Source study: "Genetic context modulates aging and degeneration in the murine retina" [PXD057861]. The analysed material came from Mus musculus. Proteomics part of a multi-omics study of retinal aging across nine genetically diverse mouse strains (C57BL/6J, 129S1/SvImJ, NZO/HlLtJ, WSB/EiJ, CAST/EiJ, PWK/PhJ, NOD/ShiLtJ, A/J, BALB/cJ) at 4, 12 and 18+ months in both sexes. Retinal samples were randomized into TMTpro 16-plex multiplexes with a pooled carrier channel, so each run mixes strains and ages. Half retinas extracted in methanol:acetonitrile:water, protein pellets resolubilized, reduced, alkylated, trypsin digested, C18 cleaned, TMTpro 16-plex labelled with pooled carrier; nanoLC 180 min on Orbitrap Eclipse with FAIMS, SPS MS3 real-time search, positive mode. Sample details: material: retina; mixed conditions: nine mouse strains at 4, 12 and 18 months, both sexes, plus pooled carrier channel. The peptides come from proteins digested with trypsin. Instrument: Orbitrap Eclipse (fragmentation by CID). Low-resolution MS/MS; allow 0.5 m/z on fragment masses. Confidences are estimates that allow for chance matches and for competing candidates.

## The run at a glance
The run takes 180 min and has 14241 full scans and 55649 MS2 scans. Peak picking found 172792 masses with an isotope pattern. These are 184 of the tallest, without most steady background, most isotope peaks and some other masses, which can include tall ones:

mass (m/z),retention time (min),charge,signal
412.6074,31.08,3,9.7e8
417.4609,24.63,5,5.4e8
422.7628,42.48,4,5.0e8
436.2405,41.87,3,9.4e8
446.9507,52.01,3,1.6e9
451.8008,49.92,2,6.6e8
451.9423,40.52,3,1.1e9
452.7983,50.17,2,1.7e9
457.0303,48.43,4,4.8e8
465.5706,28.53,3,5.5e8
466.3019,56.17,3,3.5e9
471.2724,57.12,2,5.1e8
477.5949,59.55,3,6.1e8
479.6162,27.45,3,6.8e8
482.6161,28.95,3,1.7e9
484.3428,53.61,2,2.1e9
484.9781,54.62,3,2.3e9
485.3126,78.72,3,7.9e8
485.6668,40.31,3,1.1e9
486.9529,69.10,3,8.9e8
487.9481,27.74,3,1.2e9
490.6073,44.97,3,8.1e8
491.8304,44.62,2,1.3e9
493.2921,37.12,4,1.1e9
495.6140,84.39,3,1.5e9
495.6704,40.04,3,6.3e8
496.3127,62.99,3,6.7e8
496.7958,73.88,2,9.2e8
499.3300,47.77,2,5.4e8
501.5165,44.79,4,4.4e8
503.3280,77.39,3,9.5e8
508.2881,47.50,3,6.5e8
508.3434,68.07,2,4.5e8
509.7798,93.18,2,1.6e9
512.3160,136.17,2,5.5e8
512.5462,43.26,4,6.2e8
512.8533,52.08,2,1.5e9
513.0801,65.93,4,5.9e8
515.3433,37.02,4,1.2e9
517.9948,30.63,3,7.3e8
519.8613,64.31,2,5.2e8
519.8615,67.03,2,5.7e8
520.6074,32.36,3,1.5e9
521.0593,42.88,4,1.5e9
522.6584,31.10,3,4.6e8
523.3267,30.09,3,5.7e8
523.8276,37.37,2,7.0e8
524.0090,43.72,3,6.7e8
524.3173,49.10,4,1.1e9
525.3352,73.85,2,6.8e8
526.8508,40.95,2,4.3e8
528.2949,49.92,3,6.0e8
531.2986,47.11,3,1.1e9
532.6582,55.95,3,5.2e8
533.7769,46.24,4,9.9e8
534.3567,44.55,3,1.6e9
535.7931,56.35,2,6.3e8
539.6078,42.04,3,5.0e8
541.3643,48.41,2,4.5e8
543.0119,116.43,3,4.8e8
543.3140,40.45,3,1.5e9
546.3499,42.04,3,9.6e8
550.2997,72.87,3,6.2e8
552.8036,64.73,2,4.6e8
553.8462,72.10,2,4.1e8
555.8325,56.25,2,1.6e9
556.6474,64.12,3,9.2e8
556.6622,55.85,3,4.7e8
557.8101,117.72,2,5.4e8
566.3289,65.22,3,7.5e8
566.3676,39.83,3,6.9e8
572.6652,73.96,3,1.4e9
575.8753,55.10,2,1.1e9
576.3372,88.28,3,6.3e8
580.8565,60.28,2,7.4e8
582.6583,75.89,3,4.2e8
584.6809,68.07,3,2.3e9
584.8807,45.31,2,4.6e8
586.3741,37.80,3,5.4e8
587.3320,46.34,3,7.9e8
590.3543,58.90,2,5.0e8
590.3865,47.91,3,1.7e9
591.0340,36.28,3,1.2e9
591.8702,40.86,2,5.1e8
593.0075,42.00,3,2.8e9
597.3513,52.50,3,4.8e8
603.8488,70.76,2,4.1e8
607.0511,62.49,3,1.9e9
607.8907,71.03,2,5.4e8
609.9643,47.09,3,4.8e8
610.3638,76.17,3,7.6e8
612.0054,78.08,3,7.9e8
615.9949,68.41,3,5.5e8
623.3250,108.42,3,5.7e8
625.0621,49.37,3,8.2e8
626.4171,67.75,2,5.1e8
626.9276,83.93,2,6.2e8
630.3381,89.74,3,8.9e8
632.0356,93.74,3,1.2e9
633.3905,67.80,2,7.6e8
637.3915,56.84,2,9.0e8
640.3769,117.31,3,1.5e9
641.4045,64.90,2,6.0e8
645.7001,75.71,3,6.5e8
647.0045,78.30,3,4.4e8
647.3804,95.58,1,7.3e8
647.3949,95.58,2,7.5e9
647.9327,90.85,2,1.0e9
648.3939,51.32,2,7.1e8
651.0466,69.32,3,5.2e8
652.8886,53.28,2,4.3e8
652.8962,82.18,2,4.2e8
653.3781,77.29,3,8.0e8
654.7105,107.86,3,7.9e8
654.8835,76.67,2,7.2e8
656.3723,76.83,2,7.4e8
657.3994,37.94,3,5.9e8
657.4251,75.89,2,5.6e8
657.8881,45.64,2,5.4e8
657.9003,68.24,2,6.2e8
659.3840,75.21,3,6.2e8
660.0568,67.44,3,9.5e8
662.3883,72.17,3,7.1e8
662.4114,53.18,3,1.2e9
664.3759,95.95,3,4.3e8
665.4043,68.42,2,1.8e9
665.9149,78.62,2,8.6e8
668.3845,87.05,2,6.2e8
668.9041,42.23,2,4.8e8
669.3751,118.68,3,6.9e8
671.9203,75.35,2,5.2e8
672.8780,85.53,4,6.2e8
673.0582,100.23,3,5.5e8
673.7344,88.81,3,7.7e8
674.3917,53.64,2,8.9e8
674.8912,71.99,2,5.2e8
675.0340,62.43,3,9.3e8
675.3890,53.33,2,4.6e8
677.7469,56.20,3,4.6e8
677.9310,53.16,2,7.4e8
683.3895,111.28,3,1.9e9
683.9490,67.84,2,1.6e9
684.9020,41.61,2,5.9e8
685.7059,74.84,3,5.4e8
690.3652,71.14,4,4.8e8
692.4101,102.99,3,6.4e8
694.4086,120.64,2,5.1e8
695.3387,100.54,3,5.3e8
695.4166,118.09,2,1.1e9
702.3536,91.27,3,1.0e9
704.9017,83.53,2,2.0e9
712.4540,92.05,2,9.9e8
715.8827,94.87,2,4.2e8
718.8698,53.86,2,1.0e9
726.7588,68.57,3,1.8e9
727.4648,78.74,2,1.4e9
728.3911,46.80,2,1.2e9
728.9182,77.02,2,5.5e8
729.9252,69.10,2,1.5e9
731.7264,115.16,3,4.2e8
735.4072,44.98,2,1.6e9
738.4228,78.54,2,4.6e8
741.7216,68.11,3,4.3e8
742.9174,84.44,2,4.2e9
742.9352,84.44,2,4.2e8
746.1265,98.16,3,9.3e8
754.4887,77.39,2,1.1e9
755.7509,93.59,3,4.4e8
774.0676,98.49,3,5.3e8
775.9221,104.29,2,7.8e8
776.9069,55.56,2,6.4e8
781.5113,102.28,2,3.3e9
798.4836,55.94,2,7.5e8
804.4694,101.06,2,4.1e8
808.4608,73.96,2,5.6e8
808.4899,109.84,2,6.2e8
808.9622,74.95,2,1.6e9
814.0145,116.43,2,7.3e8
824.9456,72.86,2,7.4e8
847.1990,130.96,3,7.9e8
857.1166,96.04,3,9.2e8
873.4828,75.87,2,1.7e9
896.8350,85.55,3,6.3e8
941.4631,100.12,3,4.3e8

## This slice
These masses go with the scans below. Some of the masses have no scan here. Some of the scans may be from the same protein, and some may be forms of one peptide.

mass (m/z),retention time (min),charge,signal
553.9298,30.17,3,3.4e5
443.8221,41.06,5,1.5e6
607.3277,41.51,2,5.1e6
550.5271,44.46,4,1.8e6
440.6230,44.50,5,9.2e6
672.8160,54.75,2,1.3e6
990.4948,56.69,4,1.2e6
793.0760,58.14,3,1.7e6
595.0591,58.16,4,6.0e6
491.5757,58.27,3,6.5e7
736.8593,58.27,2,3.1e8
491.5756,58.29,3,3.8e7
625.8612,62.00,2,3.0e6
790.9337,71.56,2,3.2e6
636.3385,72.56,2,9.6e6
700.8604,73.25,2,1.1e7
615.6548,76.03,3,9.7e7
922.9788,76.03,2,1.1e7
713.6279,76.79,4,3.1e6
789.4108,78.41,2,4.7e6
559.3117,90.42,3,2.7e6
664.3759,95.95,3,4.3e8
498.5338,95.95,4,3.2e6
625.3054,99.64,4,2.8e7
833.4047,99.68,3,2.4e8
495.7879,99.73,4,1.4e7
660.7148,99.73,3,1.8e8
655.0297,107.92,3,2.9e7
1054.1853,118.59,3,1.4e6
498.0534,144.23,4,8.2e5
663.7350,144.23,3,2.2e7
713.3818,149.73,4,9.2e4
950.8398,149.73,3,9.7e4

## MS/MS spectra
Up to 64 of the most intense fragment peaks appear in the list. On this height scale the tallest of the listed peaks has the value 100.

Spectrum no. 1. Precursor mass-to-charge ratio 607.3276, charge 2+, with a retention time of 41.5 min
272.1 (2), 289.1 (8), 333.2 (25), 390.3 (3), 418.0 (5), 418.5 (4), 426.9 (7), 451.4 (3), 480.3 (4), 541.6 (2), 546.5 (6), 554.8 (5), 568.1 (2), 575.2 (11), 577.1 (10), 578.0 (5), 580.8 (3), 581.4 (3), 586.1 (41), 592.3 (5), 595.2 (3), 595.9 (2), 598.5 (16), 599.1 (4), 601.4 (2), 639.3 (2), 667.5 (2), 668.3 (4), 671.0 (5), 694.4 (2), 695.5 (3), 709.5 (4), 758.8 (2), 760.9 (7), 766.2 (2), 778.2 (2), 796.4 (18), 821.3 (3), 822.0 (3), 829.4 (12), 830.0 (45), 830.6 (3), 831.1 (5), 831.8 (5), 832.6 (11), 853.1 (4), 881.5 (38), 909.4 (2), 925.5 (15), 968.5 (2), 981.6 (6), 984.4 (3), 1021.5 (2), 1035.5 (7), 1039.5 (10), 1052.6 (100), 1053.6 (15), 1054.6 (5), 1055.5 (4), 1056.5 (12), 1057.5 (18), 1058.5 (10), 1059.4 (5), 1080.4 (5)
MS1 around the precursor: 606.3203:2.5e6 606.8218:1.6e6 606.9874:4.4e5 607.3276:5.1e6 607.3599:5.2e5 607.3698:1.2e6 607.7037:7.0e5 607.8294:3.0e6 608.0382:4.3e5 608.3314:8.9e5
Ions assigned: 333.2 -> y3, 390.3 -> a1, 546.5 -> b2, 598.5 -> precursor-H2O(2+), 668.3 -> y6, 709.5 -> b3, 796.4 -> y7, 881.5 -> b5, 968.5 -> b6, 1021.5 -> b7-H2O, 1039.5 -> b7
Best match: (tmtpro)-IQYGDSAR [99%]

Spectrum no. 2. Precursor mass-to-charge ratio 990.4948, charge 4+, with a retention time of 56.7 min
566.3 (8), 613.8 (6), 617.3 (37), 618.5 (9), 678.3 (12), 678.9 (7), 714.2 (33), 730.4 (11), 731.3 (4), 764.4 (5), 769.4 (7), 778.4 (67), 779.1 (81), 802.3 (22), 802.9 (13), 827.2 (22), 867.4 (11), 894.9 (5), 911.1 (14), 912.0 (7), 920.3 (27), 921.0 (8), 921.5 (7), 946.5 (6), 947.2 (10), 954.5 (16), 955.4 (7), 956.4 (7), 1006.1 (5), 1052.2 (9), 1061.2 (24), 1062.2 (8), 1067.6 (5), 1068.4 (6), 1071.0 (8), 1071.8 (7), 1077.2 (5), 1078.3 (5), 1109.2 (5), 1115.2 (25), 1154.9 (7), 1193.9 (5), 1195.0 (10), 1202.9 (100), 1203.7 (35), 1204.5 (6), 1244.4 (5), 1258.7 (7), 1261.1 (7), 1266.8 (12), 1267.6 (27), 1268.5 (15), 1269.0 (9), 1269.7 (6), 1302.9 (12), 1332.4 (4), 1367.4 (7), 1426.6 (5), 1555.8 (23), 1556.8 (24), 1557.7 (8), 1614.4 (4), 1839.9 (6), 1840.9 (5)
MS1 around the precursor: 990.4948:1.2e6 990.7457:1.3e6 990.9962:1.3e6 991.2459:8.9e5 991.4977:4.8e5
Ions assigned: 617.3 -> y5, 678.3 -> b6(2+), 730.4 -> y6, 731.3 -> y6 iso1, 778.4 -> b8(2+), 802.3 -> y22(3+), 827.2 -> b9(2+), 867.4 -> y7, 911.1 -> b11(2+) or y16-H2O(2+), 920.3 -> y16(2+), 946.5 -> b12(2+), 954.5 -> y8, 955.4 -> y8 iso1, 1052.2 -> b14-H2O(2+), 1061.2 -> b14(2+) or y19-H2O(2+), 1067.6 -> y9, 1115.2 -> b25(3+), 1202.9 -> y22(2+), 1267.6 -> b18(2+) or y23(2+), 1302.9 -> y24(2+), 1332.4 -> b19(2+), 1367.4 -> y25(2+), 1555.8 -> b8, 1556.8 -> b8 iso1
Best match: (tmtpro)-K(tmtpro)C(cam)EAEEAEPPAATQPQTSETQISHLPESER [99%]

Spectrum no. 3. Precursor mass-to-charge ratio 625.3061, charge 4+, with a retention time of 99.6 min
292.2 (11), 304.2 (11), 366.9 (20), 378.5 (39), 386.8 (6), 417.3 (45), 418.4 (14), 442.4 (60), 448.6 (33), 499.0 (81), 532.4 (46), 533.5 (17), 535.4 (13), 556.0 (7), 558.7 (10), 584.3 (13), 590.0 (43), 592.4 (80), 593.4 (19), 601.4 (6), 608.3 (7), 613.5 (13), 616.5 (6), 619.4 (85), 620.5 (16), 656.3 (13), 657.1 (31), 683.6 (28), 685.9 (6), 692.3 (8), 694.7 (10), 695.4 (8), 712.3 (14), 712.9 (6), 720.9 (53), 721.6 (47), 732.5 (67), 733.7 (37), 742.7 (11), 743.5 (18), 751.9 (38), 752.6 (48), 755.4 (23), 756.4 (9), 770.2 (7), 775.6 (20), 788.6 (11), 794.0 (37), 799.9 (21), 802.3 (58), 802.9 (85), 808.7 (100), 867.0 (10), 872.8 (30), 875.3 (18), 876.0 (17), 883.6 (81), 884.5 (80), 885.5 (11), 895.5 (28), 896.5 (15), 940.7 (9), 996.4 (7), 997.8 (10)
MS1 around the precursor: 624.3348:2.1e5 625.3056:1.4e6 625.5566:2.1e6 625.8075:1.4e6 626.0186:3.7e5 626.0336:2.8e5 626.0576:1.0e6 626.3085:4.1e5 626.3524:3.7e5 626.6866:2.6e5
Ions assigned: 304.2 -> y2, 366.9 -> y6(2+), 417.3 -> y3, 418.4 -> y3 iso1, 448.6 -> y7(2+), 532.4 -> y4, 533.5 -> y4 iso1, 556.0 -> b7(2+), 592.4 -> b3, 593.4 -> b3 iso1, 601.4 -> y5-H2O, 619.4 -> y5, 620.5 -> y5 iso1, 657.1 -> b9(2+), 683.6 -> b10-H2O(2+), 685.9 -> y12-H2O(2+), 692.3 -> b10(2+), 720.9 -> b11(2+), 732.5 -> y6, 733.7 -> y6 iso1, 751.9 -> y13(2+), 755.4 -> b4, 756.4 -> b4 iso1, 802.3 -> b12(2+), 808.7 -> y14(2+), 872.8 -> y15(2+), 895.5 -> y7, 896.5 -> y7 iso1, 940.7 -> b14(2+)
Best match: (tmtpro)-ASEYQLNDSAGYYLSDLER [99%]

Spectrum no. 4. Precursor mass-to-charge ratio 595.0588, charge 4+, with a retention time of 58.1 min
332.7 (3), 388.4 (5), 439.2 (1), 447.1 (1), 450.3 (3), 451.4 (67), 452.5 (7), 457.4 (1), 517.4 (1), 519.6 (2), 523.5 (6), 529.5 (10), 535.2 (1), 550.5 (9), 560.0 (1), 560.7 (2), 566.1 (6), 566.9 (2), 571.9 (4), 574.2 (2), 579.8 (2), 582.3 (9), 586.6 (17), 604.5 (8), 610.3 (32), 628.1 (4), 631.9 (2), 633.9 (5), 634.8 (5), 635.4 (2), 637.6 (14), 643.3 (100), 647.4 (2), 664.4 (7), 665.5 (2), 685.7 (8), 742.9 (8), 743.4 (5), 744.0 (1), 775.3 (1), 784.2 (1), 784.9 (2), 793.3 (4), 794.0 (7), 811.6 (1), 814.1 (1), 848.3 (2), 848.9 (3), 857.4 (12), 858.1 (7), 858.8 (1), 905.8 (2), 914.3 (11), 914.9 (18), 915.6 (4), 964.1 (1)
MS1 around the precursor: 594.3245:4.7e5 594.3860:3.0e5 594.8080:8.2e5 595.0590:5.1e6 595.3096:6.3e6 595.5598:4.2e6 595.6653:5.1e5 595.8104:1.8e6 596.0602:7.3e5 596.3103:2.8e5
Ions assigned: 451.4 -> y1, 452.5 -> y1 iso1, 550.5 -> y2, 664.4 -> y3, 665.5 -> y3 iso1, 685.7 -> b9(2+), 742.9 -> b10(2+), 857.4 -> b12(2+), 914.9 -> b13(2+)
Best match: (tmtpro)-IYSHMTC(cam)ATDTQNVK(tmtpro) [99%]

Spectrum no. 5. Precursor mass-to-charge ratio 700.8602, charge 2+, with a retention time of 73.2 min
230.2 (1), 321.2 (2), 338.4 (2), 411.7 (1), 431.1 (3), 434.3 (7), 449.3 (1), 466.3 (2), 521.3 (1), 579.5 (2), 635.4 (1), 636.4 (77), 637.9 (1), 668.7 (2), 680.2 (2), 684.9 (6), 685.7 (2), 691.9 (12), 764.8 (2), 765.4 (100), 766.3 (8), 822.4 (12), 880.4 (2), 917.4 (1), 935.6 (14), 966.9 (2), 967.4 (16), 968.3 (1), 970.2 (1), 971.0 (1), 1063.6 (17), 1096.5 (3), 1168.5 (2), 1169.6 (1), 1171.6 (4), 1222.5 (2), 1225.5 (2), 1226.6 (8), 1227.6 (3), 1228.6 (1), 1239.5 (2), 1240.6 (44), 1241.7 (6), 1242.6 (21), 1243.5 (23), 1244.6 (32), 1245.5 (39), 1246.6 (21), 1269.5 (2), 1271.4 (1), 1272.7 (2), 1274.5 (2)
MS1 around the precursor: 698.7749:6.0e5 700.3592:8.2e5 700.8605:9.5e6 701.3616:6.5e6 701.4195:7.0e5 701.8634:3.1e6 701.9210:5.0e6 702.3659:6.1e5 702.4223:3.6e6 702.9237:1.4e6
Ions assigned: 321.2 -> y2-NH3, 434.3 -> b1, 466.3 -> y3, 636.4 -> b3, 691.9 -> precursor-H2O(2+), 765.4 -> y5, 766.3 -> y5 iso1, 822.4 -> b4, 935.6 -> b5, 967.4 -> y7, 968.3 -> y7 iso1, 1063.6 -> b6, 1226.6 -> b7, 1227.6 -> b7 iso1
Best match: (tmtpro)-ESDWLQYR [99%]

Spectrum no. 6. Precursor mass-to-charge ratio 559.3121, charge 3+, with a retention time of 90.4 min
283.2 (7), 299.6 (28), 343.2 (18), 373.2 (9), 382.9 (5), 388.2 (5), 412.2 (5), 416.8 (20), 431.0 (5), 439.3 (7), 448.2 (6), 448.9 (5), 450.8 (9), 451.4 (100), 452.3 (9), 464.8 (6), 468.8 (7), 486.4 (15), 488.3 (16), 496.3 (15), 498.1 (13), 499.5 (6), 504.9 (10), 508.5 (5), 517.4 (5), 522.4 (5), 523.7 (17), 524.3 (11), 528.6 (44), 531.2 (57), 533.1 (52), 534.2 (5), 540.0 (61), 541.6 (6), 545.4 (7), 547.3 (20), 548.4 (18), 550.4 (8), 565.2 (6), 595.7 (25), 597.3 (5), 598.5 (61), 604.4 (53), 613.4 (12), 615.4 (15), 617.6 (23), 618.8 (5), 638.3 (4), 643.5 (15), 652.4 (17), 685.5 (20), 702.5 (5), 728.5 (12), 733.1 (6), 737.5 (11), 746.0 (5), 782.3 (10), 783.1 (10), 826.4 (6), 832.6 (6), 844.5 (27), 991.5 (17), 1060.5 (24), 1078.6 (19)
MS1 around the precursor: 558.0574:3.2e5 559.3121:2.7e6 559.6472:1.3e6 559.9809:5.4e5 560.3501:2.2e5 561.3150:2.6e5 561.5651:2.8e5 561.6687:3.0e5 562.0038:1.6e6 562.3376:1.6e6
Ions assigned: 373.2 -> b4, 416.8 -> y4(2+), 451.4 -> y1, 452.3 -> y1 iso1, 486.4 -> b5, 496.3 -> b9(2+), 522.4 -> y6-H2O(2+), 531.2 -> y6(2+) or b10-H2O(2+), 540.0 -> b10(2+), 598.5 -> y2, 604.4 -> b11-H2O(2+), 613.4 -> b11(2+), 615.4 -> b6, 643.5 -> y8-H2O(2+), 652.4 -> y8(2+), 685.5 -> y3, 728.5 -> y10-H2O(2+), 737.5 -> y10(2+), 832.6 -> y4, 844.5 -> b8, 991.5 -> b9, 1078.6 -> b10
Best match: TTGIIETQFSFK(tmtpro) [99%]

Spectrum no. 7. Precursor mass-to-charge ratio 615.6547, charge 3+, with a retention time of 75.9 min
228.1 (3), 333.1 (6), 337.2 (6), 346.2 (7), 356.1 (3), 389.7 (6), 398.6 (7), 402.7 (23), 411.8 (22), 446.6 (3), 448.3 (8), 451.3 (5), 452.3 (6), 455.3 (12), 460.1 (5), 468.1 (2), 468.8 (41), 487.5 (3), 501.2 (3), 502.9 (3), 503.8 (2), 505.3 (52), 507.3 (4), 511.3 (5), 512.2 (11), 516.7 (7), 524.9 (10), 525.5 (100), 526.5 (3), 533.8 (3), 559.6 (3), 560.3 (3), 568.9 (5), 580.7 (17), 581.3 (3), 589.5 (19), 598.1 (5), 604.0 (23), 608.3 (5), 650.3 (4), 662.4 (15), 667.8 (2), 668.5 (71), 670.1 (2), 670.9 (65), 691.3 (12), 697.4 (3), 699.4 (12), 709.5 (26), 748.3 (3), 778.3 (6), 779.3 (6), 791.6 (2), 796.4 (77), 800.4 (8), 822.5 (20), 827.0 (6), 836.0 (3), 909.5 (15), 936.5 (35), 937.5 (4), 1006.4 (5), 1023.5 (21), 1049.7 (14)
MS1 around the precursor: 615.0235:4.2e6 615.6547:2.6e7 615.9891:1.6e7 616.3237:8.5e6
Against scan 1, this peptide measures about 631.30 Da heavier. Recurring here: scan 1's y3, y6 and y7.
Ions assigned: 333.1 -> y3, 411.8 -> b5(2+), 448.3 -> y4, 455.3 -> y8(2+), 468.8 -> b6(2+), 505.3 -> y5, 507.3 -> b2, 512.2 -> y9(2+), 525.5 -> b7(2+), 568.9 -> y10(2+), 589.5 -> b8(2+), 608.3 -> b3, 650.3 -> y6-H2O, 668.5 -> y6, 670.1 -> y12(2+), 670.9 -> b9(2+), 699.4 -> b10(2+), 709.5 -> b4, 796.4 -> y7, 800.4 -> b12(2+), 822.5 -> b5, 827.0 -> b13-H2O(2+), 836.0 -> b13(2+), 909.5 -> y8, 936.5 -> b6, 937.5 -> b6 iso1, 1023.5 -> y9, 1049.7 -> b7
Best match: (tmtpro)-AMTTLNIQYGDSAR [99%]

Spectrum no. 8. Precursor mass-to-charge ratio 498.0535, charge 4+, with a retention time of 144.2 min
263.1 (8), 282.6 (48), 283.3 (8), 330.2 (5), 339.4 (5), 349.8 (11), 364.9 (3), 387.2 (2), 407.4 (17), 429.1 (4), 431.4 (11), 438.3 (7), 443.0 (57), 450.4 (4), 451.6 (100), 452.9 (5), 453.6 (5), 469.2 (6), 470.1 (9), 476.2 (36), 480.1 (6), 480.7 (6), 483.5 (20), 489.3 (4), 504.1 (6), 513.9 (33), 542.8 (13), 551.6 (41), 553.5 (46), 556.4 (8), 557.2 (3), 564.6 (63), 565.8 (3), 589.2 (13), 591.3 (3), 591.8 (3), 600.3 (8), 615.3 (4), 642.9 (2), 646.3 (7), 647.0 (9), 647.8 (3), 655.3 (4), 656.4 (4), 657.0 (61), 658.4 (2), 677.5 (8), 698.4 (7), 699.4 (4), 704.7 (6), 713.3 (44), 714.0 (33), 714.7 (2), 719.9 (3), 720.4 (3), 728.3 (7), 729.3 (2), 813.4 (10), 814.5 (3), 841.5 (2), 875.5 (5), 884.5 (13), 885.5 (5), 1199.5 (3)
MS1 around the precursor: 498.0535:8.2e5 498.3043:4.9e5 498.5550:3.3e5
Ions assigned: 349.8 -> b3(2+), 407.4 -> b4(2+), 443.0 -> b5(2+), 451.6 -> y1, 483.5 -> b6-H2O(2+), 504.1 -> y6(2+), 542.8 -> b7(2+), 551.6 -> b2, 553.5 -> y7(2+), 564.6 -> y2, 589.2 -> y8(2+), 600.3 -> b8(2+), 657.0 -> b9(2+), 677.5 -> y3, 698.4 -> b3, 713.3 -> b10(2+), 813.4 -> b4, 814.5 -> b4 iso1, 884.5 -> b5, 885.5 -> b5 iso1
Best match: (tmtpro)-FVFDAVTDIIIK(tmtpro) [99%]

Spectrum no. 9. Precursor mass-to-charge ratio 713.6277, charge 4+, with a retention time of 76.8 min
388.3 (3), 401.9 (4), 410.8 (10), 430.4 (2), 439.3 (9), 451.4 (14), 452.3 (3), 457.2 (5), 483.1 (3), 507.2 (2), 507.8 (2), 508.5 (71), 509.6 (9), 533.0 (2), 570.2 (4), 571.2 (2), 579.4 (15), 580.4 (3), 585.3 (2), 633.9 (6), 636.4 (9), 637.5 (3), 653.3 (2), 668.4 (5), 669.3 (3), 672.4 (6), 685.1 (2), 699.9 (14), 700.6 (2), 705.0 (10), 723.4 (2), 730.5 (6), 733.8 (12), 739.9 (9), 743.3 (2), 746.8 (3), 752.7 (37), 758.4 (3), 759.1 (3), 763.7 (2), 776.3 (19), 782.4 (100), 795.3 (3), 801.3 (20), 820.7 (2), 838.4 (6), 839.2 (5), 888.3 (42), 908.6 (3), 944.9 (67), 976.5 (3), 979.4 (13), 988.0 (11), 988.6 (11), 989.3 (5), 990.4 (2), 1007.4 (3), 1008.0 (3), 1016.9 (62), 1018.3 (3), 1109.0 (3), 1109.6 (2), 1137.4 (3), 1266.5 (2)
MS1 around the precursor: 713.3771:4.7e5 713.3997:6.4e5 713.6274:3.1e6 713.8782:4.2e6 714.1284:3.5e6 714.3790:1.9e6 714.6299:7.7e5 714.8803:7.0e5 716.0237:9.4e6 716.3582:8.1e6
Ions assigned: 410.8 -> y6(2+), 439.3 -> y7(2+), 451.4 -> y1, 452.3 -> y1 iso1, 508.5 -> y2, 509.6 -> y2 iso1, 579.4 -> y3, 580.4 -> y3 iso1, 636.4 -> y4, 637.5 -> y4 iso1, 723.4 -> y5, 782.4 -> b24(3+), 801.3 -> b25(3+), 838.4 -> b16(2+), 888.3 -> b17(2+), 944.9 -> b18(2+), 979.4 -> b19-H2O(2+) or b19-NH3(2+), 988.0 -> b19(2+), 1016.9 -> b20(2+), 1137.4 -> b23(2+)
Best match: (ac)-MEAATHQVGMAGPRPVVLSGPSGAGK(tmtpro) [90%]

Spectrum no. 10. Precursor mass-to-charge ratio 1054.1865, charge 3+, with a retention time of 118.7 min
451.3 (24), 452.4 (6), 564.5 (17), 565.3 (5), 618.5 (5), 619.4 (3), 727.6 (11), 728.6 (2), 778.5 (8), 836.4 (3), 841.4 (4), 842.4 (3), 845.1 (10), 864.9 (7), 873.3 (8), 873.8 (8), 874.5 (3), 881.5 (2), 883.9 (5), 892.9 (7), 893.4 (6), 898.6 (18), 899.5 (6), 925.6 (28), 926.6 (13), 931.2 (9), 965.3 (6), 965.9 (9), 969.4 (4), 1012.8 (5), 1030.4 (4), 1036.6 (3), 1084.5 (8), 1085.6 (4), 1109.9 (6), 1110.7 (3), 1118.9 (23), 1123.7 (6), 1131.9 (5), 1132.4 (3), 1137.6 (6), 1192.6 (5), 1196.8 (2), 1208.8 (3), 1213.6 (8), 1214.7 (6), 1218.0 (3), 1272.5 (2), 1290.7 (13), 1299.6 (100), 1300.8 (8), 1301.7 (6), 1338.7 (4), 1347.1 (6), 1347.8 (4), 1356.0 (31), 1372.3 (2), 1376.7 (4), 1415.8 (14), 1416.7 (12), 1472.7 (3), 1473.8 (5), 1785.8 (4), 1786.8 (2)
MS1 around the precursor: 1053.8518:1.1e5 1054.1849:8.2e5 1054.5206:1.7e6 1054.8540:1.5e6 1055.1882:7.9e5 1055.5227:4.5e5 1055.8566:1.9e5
Ions assigned: 451.3 -> y1, 452.4 -> y1 iso1, 564.5 -> y2, 565.3 -> y2 iso1, 618.5 -> b3, 727.6 -> y3, 728.6 -> y3 iso1, 778.5 -> b4, 841.4 -> y4, 845.1 -> y12(2+), 873.8 -> y13(2+), 881.5 -> y5-NH3, 883.9 -> b13-H2O(2+), 892.9 -> b13(2+), 898.6 -> y5, 899.5 -> y5 iso1, 925.6 -> b5, 926.6 -> b5 iso1, 931.2 -> y14(2+), 965.9 -> b14-H2O(2+) or b14-NH3(2+), 969.4 -> y6, 1012.8 -> y15(2+), 1084.5 -> y7, 1085.6 -> y7 iso1, 1118.9 -> y17(2+), 1137.6 -> b7, 1213.6 -> y8, 1214.7 -> y8 iso1, 1299.6 -> b20(2+), 1300.8 -> b8, 1301.7 -> b8 iso1, 1356.0 -> b21(2+), 1372.3 -> y21(2+), 1376.7 -> y9, 1415.8 -> b9, 1416.7 -> b9 iso1, 1472.7 -> b10
Best match: (tmtpro)-LSIC(cam)FPDYDGPNTYEDAGNYIK(tmtpro) [99%]

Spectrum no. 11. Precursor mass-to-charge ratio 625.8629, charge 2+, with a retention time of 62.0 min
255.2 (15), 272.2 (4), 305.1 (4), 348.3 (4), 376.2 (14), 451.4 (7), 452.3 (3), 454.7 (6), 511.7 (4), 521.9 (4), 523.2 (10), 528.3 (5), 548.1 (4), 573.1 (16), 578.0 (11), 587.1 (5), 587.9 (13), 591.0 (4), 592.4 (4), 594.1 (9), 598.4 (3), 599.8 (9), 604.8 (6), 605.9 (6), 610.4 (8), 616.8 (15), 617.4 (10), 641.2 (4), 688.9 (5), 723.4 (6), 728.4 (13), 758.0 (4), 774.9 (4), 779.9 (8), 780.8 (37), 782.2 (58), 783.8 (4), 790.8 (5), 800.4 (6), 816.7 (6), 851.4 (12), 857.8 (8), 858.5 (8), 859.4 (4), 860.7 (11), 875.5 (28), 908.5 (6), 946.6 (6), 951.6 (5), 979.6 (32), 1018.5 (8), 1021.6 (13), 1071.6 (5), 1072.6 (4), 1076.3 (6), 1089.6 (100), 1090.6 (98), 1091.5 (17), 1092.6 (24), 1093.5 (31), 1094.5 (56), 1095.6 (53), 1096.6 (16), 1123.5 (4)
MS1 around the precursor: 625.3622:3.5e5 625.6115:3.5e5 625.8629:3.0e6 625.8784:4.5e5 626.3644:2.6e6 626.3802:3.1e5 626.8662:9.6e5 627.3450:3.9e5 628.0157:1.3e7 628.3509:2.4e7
Ions assigned: 255.2 -> y2-NH3, 272.2 -> y2, 348.3 -> a1, 376.2 -> b1, 523.2 -> b2, 528.3 -> y5, 592.4 -> b3-H2O, 610.4 -> b3, 616.8 -> precursor-H2O(2+), 723.4 -> b4, 728.4 -> y7, 851.4 -> b5, 858.5 -> y8-NH3, 859.4 -> y8-NH3 iso1, 875.5 -> y8, 908.5 -> b6, 951.6 -> a7, 979.6 -> b7
Best match: (tmtpro)-AFSIQGAPR [99%]

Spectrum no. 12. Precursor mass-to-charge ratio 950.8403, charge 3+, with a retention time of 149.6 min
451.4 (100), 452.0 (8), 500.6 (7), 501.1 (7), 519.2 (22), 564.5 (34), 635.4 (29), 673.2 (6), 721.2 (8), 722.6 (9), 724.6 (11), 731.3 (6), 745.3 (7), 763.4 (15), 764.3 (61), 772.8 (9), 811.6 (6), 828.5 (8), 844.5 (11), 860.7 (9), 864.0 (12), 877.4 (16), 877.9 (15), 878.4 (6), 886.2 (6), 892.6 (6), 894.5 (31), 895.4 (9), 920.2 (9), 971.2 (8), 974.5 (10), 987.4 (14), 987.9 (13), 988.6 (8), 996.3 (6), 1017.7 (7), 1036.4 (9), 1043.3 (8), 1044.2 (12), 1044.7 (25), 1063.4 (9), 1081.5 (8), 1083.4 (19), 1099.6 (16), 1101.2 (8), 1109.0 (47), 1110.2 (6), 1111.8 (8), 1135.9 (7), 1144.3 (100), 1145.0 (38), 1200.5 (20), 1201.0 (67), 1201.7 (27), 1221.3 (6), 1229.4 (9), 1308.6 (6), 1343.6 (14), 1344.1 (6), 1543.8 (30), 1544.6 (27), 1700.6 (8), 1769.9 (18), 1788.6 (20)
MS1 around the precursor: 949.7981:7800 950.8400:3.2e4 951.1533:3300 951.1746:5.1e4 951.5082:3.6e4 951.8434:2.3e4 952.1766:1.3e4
Ions assigned: 451.4 -> y1, 519.2 -> b2, 564.5 -> y2, 635.4 -> y3, 731.3 -> b4, 763.4 -> b11-H2O(2+), 764.3 -> y4, 772.8 -> b11(2+), 811.6 -> y11(2+), 877.4 -> y5, 894.5 -> b5 or b13(2+), 987.4 -> b14(2+), 1044.2 -> b15(2+), 1099.6 -> b16-H2O(2+), 1109.0 -> b16(2+), 1144.3 -> b17(2+), 1201.0 -> b18(2+), 1201.7 -> a8, 1229.4 -> b8, 1343.6 -> b9, 1543.8 -> b11, 1769.9 -> b13-H2O
Best match: (tmtpro)-TIPDYTSFNTVDEWLEAIK(tmtpro) [99%]

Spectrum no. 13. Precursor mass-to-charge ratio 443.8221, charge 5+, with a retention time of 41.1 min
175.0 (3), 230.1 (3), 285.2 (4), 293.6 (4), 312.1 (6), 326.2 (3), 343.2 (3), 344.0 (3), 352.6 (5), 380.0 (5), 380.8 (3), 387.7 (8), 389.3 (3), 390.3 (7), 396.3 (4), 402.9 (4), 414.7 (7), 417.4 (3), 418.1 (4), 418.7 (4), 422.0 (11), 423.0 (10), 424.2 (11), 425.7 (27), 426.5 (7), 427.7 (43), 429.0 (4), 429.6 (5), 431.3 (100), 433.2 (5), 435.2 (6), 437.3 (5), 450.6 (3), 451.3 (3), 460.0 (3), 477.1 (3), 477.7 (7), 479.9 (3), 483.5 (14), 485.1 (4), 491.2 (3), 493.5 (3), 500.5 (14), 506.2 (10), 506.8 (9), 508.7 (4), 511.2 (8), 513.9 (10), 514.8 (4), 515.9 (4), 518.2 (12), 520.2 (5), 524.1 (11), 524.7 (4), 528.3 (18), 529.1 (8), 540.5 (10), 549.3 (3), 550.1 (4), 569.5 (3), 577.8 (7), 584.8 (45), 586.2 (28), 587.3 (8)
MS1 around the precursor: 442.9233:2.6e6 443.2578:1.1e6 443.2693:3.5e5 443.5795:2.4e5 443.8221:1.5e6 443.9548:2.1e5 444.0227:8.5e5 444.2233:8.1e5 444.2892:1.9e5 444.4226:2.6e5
Ions assigned: 312.1 -> y2, 424.2 -> a1, 524.1 -> y8(2+), 528.3 -> b6(2+), 584.8 -> b7(2+), 586.2 -> y4, 587.3 -> y4 iso1
Best match: (tmtpro)-M(ox)HESLHLFNSIC(cam)NHR [98%]

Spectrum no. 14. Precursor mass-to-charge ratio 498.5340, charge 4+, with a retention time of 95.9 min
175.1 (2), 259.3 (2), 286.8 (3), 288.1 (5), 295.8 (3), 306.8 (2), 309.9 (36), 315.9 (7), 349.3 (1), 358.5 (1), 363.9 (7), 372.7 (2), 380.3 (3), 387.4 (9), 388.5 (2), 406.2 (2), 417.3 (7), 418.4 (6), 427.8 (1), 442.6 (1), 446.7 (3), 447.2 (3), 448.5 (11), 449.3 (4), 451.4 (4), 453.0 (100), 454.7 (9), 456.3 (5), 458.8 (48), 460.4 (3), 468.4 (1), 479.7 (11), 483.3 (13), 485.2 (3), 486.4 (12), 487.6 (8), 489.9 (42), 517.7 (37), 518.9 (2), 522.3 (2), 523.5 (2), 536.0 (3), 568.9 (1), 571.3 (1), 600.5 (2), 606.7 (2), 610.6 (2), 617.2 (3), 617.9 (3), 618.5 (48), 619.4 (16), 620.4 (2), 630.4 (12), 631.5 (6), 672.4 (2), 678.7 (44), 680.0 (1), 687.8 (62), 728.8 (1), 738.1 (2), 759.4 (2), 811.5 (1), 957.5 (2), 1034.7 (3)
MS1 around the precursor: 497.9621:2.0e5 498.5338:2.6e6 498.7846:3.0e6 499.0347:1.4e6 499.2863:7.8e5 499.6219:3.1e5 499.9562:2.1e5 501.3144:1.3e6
Ions assigned: 175.1 -> y1, 309.9 -> b3(2+), 315.9 -> y5(2+), 380.3 -> y6(2+), 387.4 -> y3, 388.5 -> y3 iso1, 418.4 -> b1, 479.7 -> y8(2+), 517.7 -> b7(2+), 618.5 -> b3, 619.4 -> b3 iso1, 630.4 -> y5, 631.5 -> y5 iso1, 687.8 -> y12(2+), 1034.7 -> b7
Best match: (tmtpro)-LVTPGYVPTEQDVLR [99%]

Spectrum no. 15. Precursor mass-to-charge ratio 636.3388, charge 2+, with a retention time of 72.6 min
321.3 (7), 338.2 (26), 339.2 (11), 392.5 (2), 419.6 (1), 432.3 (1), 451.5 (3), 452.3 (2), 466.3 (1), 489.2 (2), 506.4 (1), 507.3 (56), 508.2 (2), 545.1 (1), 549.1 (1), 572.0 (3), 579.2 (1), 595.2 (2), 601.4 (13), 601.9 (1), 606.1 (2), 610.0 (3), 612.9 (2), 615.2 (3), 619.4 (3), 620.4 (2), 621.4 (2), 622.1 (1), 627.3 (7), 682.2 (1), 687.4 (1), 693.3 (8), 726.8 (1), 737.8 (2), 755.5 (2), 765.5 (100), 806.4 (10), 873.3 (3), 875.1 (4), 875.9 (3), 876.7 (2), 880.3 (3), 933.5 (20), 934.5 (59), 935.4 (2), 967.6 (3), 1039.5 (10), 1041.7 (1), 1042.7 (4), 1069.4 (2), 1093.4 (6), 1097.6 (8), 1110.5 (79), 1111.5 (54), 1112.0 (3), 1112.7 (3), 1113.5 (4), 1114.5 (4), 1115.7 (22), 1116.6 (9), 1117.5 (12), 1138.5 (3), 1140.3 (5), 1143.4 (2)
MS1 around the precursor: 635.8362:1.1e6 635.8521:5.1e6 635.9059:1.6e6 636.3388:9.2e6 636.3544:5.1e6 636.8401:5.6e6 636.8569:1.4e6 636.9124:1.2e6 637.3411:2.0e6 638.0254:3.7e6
Compared with scan 5, this peptide measures about 129.04 Da lighter. The peaks in common include scan 5's y5. Moved by the same mass: scan 5's b3 to 507.3 (b2 here), b4 to 693.3 (b3 here), b5 to 806.4 (b4 here), b6 to 934.5 (b5 here), b7 to 1097.6 (b6 here).
Ions assigned: 321.3 -> y2-NH3, 338.2 -> y2, 507.3 -> b2, 508.2 -> b2 iso1, 627.3 -> precursor-H2O(2+), 693.3 -> b3, 765.5 -> y5, 806.4 -> b4, 934.5 -> b5, 935.4 -> b5 iso1, 1097.6 -> b6
Best match: (tmtpro)-SDWLQYR [99%]

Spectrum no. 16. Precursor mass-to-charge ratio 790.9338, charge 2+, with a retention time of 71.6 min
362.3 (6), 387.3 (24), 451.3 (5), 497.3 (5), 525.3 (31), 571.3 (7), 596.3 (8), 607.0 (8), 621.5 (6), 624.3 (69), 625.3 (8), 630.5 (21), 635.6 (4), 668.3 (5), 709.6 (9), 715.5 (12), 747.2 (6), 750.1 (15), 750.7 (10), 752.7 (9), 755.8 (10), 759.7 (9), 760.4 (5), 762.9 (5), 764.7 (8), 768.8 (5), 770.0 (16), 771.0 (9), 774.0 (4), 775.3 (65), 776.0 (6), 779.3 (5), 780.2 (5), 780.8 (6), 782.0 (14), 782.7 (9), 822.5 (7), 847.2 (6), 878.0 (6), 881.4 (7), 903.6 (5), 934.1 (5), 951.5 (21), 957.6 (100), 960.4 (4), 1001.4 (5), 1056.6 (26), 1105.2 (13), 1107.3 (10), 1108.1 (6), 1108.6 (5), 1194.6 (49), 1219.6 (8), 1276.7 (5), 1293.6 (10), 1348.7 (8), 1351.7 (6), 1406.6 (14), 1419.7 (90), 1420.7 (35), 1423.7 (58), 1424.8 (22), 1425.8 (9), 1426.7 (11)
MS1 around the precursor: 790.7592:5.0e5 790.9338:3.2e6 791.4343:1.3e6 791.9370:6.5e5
Relative to scan 14, this peptide measures about 410.25 Da lighter. The peaks in common include that scan's y3 and y5. Moved by the same mass: that scan's b7 to 624.3 (b3 here).
Ions assigned: 362.3 -> b1, 387.3 -> y3, 497.3 -> a2, 525.3 -> b2, 596.3 -> a3, 624.3 -> b3, 625.3 -> b3 iso1, 630.5 -> y5, 782.0 -> precursor-H2O(2+), 822.5 -> b5, 951.5 -> b6, 957.6 -> y8, 1056.6 -> y9, 1194.6 -> b8, 1219.6 -> y10, 1276.7 -> b9-NH3, 1293.6 -> b9
Best match: (tmtpro)-GYVPTEQDVLR [99%]

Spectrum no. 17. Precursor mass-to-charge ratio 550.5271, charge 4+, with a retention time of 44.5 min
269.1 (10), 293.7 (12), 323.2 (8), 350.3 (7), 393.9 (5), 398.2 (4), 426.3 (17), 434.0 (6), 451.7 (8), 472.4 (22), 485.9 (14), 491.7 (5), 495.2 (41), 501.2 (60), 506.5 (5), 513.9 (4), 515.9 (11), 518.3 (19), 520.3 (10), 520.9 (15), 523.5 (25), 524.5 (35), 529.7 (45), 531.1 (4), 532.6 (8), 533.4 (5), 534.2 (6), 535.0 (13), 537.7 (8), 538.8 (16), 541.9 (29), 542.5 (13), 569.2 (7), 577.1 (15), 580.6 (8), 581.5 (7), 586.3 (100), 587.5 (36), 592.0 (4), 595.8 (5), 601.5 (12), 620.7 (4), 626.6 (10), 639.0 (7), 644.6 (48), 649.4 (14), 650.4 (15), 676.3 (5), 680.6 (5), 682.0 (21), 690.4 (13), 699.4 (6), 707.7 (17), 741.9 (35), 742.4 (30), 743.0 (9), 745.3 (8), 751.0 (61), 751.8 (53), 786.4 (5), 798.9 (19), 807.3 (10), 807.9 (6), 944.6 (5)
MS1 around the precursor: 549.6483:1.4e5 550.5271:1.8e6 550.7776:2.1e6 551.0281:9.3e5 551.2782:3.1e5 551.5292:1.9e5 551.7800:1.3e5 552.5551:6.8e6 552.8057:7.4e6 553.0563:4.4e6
Relative to scan 13, this peptide measures about 15.99 Da lighter. Shared peaks include scan 13's y4 and y8(2+). Shifted by that mass, divided by the ion's charge: that scan's b6(2+) to 520.3, b7(2+) to 577.1.
Ions assigned: 293.7 -> y4(2+), 426.3 -> y3, 451.7 -> b5(2+), 501.2 -> b10(3+), 520.3 -> b6(2+), 524.5 -> y8(2+), 538.8 -> b11(3+), 569.2 -> y4-NH3, 577.1 -> b7(2+), 586.3 -> y4, 587.5 -> y4 iso1, 649.4 -> y10(2+), 650.4 -> b8(2+), 699.4 -> y5, 707.7 -> b9(2+), 741.9 -> b10-H2O(2+), 751.0 -> b10(2+), 786.4 -> y6, 807.3 -> b11(2+), 944.6 -> b13(2+)
Best match: (tmtpro)-MHESLHLFNSIC(cam)NHR [99%]

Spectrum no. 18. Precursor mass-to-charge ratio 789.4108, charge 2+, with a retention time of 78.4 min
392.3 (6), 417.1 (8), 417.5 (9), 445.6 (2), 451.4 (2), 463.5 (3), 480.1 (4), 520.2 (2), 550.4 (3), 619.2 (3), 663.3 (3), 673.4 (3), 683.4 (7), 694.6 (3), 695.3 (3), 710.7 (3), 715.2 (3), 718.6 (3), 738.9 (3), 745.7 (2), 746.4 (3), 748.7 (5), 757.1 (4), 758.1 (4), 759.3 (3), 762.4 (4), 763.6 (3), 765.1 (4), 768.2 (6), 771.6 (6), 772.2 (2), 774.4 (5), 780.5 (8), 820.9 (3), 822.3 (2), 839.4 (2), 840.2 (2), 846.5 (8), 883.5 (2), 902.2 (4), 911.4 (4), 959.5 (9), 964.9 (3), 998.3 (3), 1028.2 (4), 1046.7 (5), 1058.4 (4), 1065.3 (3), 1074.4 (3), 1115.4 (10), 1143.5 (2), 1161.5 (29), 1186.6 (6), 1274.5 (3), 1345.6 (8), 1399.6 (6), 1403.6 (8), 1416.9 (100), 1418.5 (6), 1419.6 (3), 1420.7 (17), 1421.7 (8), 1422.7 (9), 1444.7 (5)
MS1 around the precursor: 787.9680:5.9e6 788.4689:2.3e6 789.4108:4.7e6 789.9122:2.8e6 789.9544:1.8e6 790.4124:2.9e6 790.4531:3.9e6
Ions assigned: 392.3 -> b1, 417.5 -> y3, 463.5 -> b2, 520.2 -> b3, 619.2 -> y5, 683.4 -> b4, 780.5 -> precursor-H2O(2+), 846.5 -> b5, 959.5 -> b6, 1046.7 -> b7, 1058.4 -> y8, 1115.4 -> y9, 1143.5 -> b8-H2O, 1161.5 -> b8, 1186.6 -> y10, 1403.6 -> b10
Best match: (tmtpro)-SAGYYLSDLER [99%]

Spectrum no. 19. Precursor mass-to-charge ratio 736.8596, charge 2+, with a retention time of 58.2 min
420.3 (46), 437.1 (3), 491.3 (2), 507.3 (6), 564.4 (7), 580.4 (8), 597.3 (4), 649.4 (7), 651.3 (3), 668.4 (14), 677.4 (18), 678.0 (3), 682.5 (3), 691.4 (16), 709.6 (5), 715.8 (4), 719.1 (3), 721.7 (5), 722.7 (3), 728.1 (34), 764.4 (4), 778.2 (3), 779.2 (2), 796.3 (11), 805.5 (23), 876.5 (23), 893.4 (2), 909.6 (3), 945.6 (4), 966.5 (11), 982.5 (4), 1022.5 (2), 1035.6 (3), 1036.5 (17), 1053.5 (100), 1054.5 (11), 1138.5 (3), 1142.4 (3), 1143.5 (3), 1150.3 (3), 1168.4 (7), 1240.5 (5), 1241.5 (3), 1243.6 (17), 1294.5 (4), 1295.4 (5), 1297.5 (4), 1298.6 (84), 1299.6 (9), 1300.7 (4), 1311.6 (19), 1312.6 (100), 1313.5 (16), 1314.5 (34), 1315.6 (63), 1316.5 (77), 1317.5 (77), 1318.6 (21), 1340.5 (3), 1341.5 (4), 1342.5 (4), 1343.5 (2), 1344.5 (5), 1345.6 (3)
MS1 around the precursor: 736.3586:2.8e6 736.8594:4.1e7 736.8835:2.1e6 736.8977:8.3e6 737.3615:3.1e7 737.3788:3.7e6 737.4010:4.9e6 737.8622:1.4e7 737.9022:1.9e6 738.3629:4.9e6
Ions assigned: 420.3 -> b1, 437.1 -> y3, 507.3 -> b2, 564.4 -> b3, 597.3 -> y4, 649.4 -> a4, 651.3 -> y5-NH3, 668.4 -> y5, 677.4 -> b4, 728.1 -> precursor-H2O(2+), 796.3 -> y6, 805.5 -> b5, 876.5 -> b6, 966.5 -> y8, 1035.6 -> y9-H2O, 1036.5 -> b7, 1053.5 -> y9, 1054.5 -> y9 iso1, 1298.6 -> b9, 1299.6 -> b9 iso1
Best match: (tmtpro)-DSGIQAC(cam)FDR [99%]

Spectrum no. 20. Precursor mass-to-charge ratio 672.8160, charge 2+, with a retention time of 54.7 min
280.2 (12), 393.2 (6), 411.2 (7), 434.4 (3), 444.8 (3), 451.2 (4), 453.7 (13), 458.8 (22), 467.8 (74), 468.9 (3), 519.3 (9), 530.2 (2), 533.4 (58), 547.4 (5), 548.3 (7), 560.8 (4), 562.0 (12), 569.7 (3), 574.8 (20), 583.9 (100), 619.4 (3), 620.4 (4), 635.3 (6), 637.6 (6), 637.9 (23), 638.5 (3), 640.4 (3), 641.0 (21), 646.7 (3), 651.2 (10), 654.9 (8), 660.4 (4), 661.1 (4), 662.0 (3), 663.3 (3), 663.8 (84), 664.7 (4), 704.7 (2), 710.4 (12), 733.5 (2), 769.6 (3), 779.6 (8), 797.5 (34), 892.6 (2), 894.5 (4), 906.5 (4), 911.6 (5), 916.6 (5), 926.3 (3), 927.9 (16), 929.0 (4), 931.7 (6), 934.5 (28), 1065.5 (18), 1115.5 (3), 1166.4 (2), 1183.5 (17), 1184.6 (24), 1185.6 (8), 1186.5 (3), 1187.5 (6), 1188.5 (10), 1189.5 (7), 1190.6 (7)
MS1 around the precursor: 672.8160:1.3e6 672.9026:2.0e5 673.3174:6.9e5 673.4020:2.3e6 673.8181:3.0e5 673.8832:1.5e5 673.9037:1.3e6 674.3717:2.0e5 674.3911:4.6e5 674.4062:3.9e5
Ions assigned: 280.2 -> y2, 393.2 -> y3-H2O, 411.2 -> y3, 458.8 -> b5-H2O(2+), 467.8 -> b5(2+), 519.3 -> a2, 530.2 -> y4-H2O, 533.4 -> b6(2+), 547.4 -> b2, 548.3 -> y4, 574.8 -> b7-H2O(2+), 583.9 -> b7(2+), 635.3 -> y5, 663.8 -> precursor-H2O(2+), 710.4 -> b3, 797.5 -> b4, 906.5 -> a5, 916.6 -> b5-H2O, 934.5 -> b5, 1065.5 -> b6
Best match: (tmtpro)-EIYSHMTC(cam) [99%]

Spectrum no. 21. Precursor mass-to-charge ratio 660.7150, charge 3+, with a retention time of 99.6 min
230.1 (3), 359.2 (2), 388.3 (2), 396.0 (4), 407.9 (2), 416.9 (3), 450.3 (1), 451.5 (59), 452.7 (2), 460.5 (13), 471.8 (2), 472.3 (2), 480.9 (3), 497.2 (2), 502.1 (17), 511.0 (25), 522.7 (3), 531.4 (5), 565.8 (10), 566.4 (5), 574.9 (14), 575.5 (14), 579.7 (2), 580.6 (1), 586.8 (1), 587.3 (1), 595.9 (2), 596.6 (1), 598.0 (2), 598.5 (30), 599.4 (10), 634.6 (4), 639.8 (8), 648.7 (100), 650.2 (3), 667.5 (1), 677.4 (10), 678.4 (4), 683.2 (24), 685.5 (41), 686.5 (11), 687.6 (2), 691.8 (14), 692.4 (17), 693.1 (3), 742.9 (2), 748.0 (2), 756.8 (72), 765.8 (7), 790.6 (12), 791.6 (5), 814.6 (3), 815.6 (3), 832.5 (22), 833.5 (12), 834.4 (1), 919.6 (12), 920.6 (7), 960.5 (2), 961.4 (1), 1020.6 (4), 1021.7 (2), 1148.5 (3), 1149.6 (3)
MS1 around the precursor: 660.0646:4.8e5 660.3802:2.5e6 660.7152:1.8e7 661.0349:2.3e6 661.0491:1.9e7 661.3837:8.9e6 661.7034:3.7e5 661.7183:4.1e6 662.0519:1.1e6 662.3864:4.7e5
Compared with scan 6, the neutral mass is about 304.21 Da heavier. The peaks in common include that scan's y1, y2, y3, y4 and y4(2+). Moved by the same mass, divided by the ion's charge: scan 6's b4 to 677.4, b5 to 790.6, b6 to 919.6, b9(2+) to 648.7, b10(2+) to 692.4.
Ions assigned: 416.9 -> y4(2+), 451.5 -> y1, 460.5 -> b6(2+), 480.9 -> y5(2+), 502.1 -> b7-H2O(2+), 511.0 -> b7(2+), 531.4 -> y6(2+), 565.8 -> b8-H2O(2+), 574.9 -> b8(2+), 598.5 -> y2, 599.4 -> y2 iso1, 648.7 -> b9(2+), 677.4 -> b4, 678.4 -> b4 iso1, 683.2 -> b10-H2O(2+), 685.5 -> y3, 686.5 -> y3 iso1, 692.4 -> b10(2+), 756.8 -> b11-H2O(2+), 790.6 -> b5, 791.6 -> b5 iso1, 814.6 -> y4-H2O, 815.6 -> y4-NH3, 832.5 -> y4, 833.5 -> y4 iso1, 919.6 -> b6, 920.6 -> b6 iso1, 1020.6 -> b7, 1021.7 -> b7 iso1
Best match: (tmtpro)-TTGIIETQFSFK(tmtpro) [99%]

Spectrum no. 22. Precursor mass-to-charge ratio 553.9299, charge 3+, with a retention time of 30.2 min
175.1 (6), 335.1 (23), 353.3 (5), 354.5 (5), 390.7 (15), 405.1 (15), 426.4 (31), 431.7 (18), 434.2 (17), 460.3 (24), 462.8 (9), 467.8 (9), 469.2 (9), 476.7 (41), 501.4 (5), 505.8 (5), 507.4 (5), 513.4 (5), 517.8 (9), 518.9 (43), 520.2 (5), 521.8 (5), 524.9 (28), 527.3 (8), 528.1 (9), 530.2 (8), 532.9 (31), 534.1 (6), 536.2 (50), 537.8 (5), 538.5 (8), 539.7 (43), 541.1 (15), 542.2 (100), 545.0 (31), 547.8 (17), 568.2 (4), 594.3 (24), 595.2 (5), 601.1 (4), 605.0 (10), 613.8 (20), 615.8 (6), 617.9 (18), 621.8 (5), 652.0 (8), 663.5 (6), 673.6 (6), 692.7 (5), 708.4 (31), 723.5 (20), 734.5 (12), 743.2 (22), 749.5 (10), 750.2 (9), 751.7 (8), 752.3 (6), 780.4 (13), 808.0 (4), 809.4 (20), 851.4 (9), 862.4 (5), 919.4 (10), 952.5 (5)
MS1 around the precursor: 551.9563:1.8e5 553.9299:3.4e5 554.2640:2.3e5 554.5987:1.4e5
Ions assigned: 175.1 -> y1, 335.1 -> y2, 405.1 -> y6(2+), 426.4 -> b6(2+), 431.7 -> y7-H2O(2+), 434.2 -> y3, 460.3 -> y8-H2O(2+), 467.8 -> b7-H2O(2+), 469.2 -> y8(2+), 476.7 -> b7(2+), 507.4 -> b2, 524.9 -> b8-H2O(2+) or y9-H2O(2+), 594.3 -> b3 or y4, 605.0 -> b9-H2O(2+), 613.8 -> b9(2+), 663.5 -> b10(2+), 708.4 -> y5, 723.5 -> b4, 734.5 -> b11-H2O(2+), 743.2 -> b11(2+), 780.4 -> b5, 809.4 -> y6, 851.4 -> b6, 862.4 -> y7-H2O, 919.4 -> y8-H2O, 952.5 -> b7
Best match: (tmtpro)-TTSEGATNC(cam)VC(cam)R [99%]

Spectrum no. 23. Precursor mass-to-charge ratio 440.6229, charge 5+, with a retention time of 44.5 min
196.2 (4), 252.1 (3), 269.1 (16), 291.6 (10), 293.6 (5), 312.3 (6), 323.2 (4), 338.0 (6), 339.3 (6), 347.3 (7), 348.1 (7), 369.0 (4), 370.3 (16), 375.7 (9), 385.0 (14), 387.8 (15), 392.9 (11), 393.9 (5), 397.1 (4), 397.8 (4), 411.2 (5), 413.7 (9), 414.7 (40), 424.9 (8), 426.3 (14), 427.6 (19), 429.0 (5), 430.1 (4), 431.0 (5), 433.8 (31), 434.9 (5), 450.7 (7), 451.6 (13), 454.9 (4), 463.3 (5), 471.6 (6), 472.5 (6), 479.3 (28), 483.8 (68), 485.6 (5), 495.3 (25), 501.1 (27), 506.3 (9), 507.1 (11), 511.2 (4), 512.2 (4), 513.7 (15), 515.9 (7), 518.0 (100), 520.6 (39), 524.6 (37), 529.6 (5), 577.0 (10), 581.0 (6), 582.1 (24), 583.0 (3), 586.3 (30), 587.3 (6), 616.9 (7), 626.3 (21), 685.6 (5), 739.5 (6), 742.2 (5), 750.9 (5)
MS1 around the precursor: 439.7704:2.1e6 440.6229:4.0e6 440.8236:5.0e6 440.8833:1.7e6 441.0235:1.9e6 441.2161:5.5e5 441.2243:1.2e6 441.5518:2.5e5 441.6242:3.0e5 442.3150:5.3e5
Same neutral mass as scan 17, at another charge and at about the same time. Recurring here: scan 17's b6(2+), b7(2+), b10(3+), y3, y4 and y8(2+).
Ions assigned: 312.3 -> y2, 387.8 -> y9(3+), 426.3 -> y3, 450.7 -> y7(2+), 501.1 -> b10(3+), 520.6 -> b6(2+), 524.6 -> y8(2+), 577.0 -> b7(2+), 586.3 -> y4, 587.3 -> y4 iso1
Best match: (tmtpro)-MHESLHLFNSIC(cam)NHR [95%]

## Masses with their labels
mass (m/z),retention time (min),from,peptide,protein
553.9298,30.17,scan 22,(tmtpro)-TTSEGATNC(cam)VC(cam)R,Ephb2
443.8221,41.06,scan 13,(tmtpro)-M(ox)HESLHLFNSIC(cam)NHR,Gnat1
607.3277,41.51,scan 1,(tmtpro)-IQYGDSAR,Gnat1
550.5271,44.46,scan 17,(tmtpro)-MHESLHLFNSIC(cam)NHR,Gnat1
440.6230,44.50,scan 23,(tmtpro)-MHESLHLFNSIC(cam)NHR,Gnat1
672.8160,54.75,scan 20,(tmtpro)-EIYSHMTC(cam),Gnat1 (or a close relative)
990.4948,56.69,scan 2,(tmtpro)-K(tmtpro)C(cam)EAEEAEPPAATQPQTSETQISHLPESER,a variant or close relative of Acin1
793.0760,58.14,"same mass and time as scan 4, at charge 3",(tmtpro)-IYSHMTC(cam)ATDTQNVK(tmtpro),Gnat1 (or a close relative)
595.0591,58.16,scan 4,(tmtpro)-IYSHMTC(cam)ATDTQNVK(tmtpro),Gnat1 (or a close relative)
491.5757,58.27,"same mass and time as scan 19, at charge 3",(tmtpro)-DSGIQAC(cam)FDR,Gnat1
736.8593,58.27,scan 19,(tmtpro)-DSGIQAC(cam)FDR,Gnat1
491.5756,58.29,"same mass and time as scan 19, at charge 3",(tmtpro)-DSGIQAC(cam)FDR,Gnat1
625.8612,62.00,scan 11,(tmtpro)-AFSIQGAPR,a variant or close relative of Amph
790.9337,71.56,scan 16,(tmtpro)-GYVPTEQDVLR,Gnat1
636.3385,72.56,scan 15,(tmtpro)-SDWLQYR,Amph
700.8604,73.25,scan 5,(tmtpro)-ESDWLQYR,Amph
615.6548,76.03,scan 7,(tmtpro)-AMTTLNIQYGDSAR,Gnat1
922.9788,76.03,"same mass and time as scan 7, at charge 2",(tmtpro)-AMTTLNIQYGDSAR,Gnat1
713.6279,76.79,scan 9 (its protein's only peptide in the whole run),(ac)-MEAATHQVGMAGPRPVVLSGPSGAGK(tmtpro),Guk1 (rests on one peptide)
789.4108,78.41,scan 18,(tmtpro)-SAGYYLSDLER,Gnat1
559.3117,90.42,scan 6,TTGIIETQFSFK(tmtpro),Gnat1 (or a close relative)
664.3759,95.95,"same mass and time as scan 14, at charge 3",(tmtpro)-LVTPGYVPTEQDVLR,Gnat1
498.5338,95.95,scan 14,(tmtpro)-LVTPGYVPTEQDVLR,Gnat1
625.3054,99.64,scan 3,(tmtpro)-ASEYQLNDSAGYYLSDLER,Gnat1
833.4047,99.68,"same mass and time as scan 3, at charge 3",(tmtpro)-ASEYQLNDSAGYYLSDLER,Gnat1
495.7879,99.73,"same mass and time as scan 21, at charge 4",(tmtpro)-TTGIIETQFSFK(tmtpro),Gnat1 (or a close relative)
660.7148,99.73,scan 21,(tmtpro)-TTGIIETQFSFK(tmtpro),Gnat1 (or a close relative)
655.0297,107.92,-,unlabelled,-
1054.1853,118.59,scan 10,(tmtpro)-LSIC(cam)FPDYDGPNTYEDAGNYIK(tmtpro),Gnat1
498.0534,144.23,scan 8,(tmtpro)-FVFDAVTDIIIK(tmtpro),Gnat1 (or a close relative)
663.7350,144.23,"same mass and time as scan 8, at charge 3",(tmtpro)-FVFDAVTDIIIK(tmtpro),Gnat1 (or a close relative)
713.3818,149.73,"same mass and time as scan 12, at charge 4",(tmtpro)-TIPDYTSFNTVDEWLEAIK(tmtpro),Ephb2
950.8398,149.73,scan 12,(tmtpro)-TIPDYTSFNTVDEWLEAIK(tmtpro),Ephb2

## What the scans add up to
- Scans 1, 3, 4, 6, 7, 8, 10, 13, 14, 16, 17, 18, 19, 20, 21 and 23: 13 peptides of Guanine nucleotide-binding protein G(t) subunit alpha-1 (Gnat1, P20612). These scans cover residues 83-96, 129-172, 177-188, 239-253, 279-300 and 314-341 of its 350 residues. 4 of the peptides could also come from a close relative.
- Scans 5, 11 and 15: 3 peptides of Amphiphysin (Amph, Q7TQF7) or of its close relatives.
- Scans 12 and 22: 2 peptides of Ephrin type-B receptor 2 (Ephb2, P54763). These scans cover residues 295-306 and 908-926 of its 986 residues.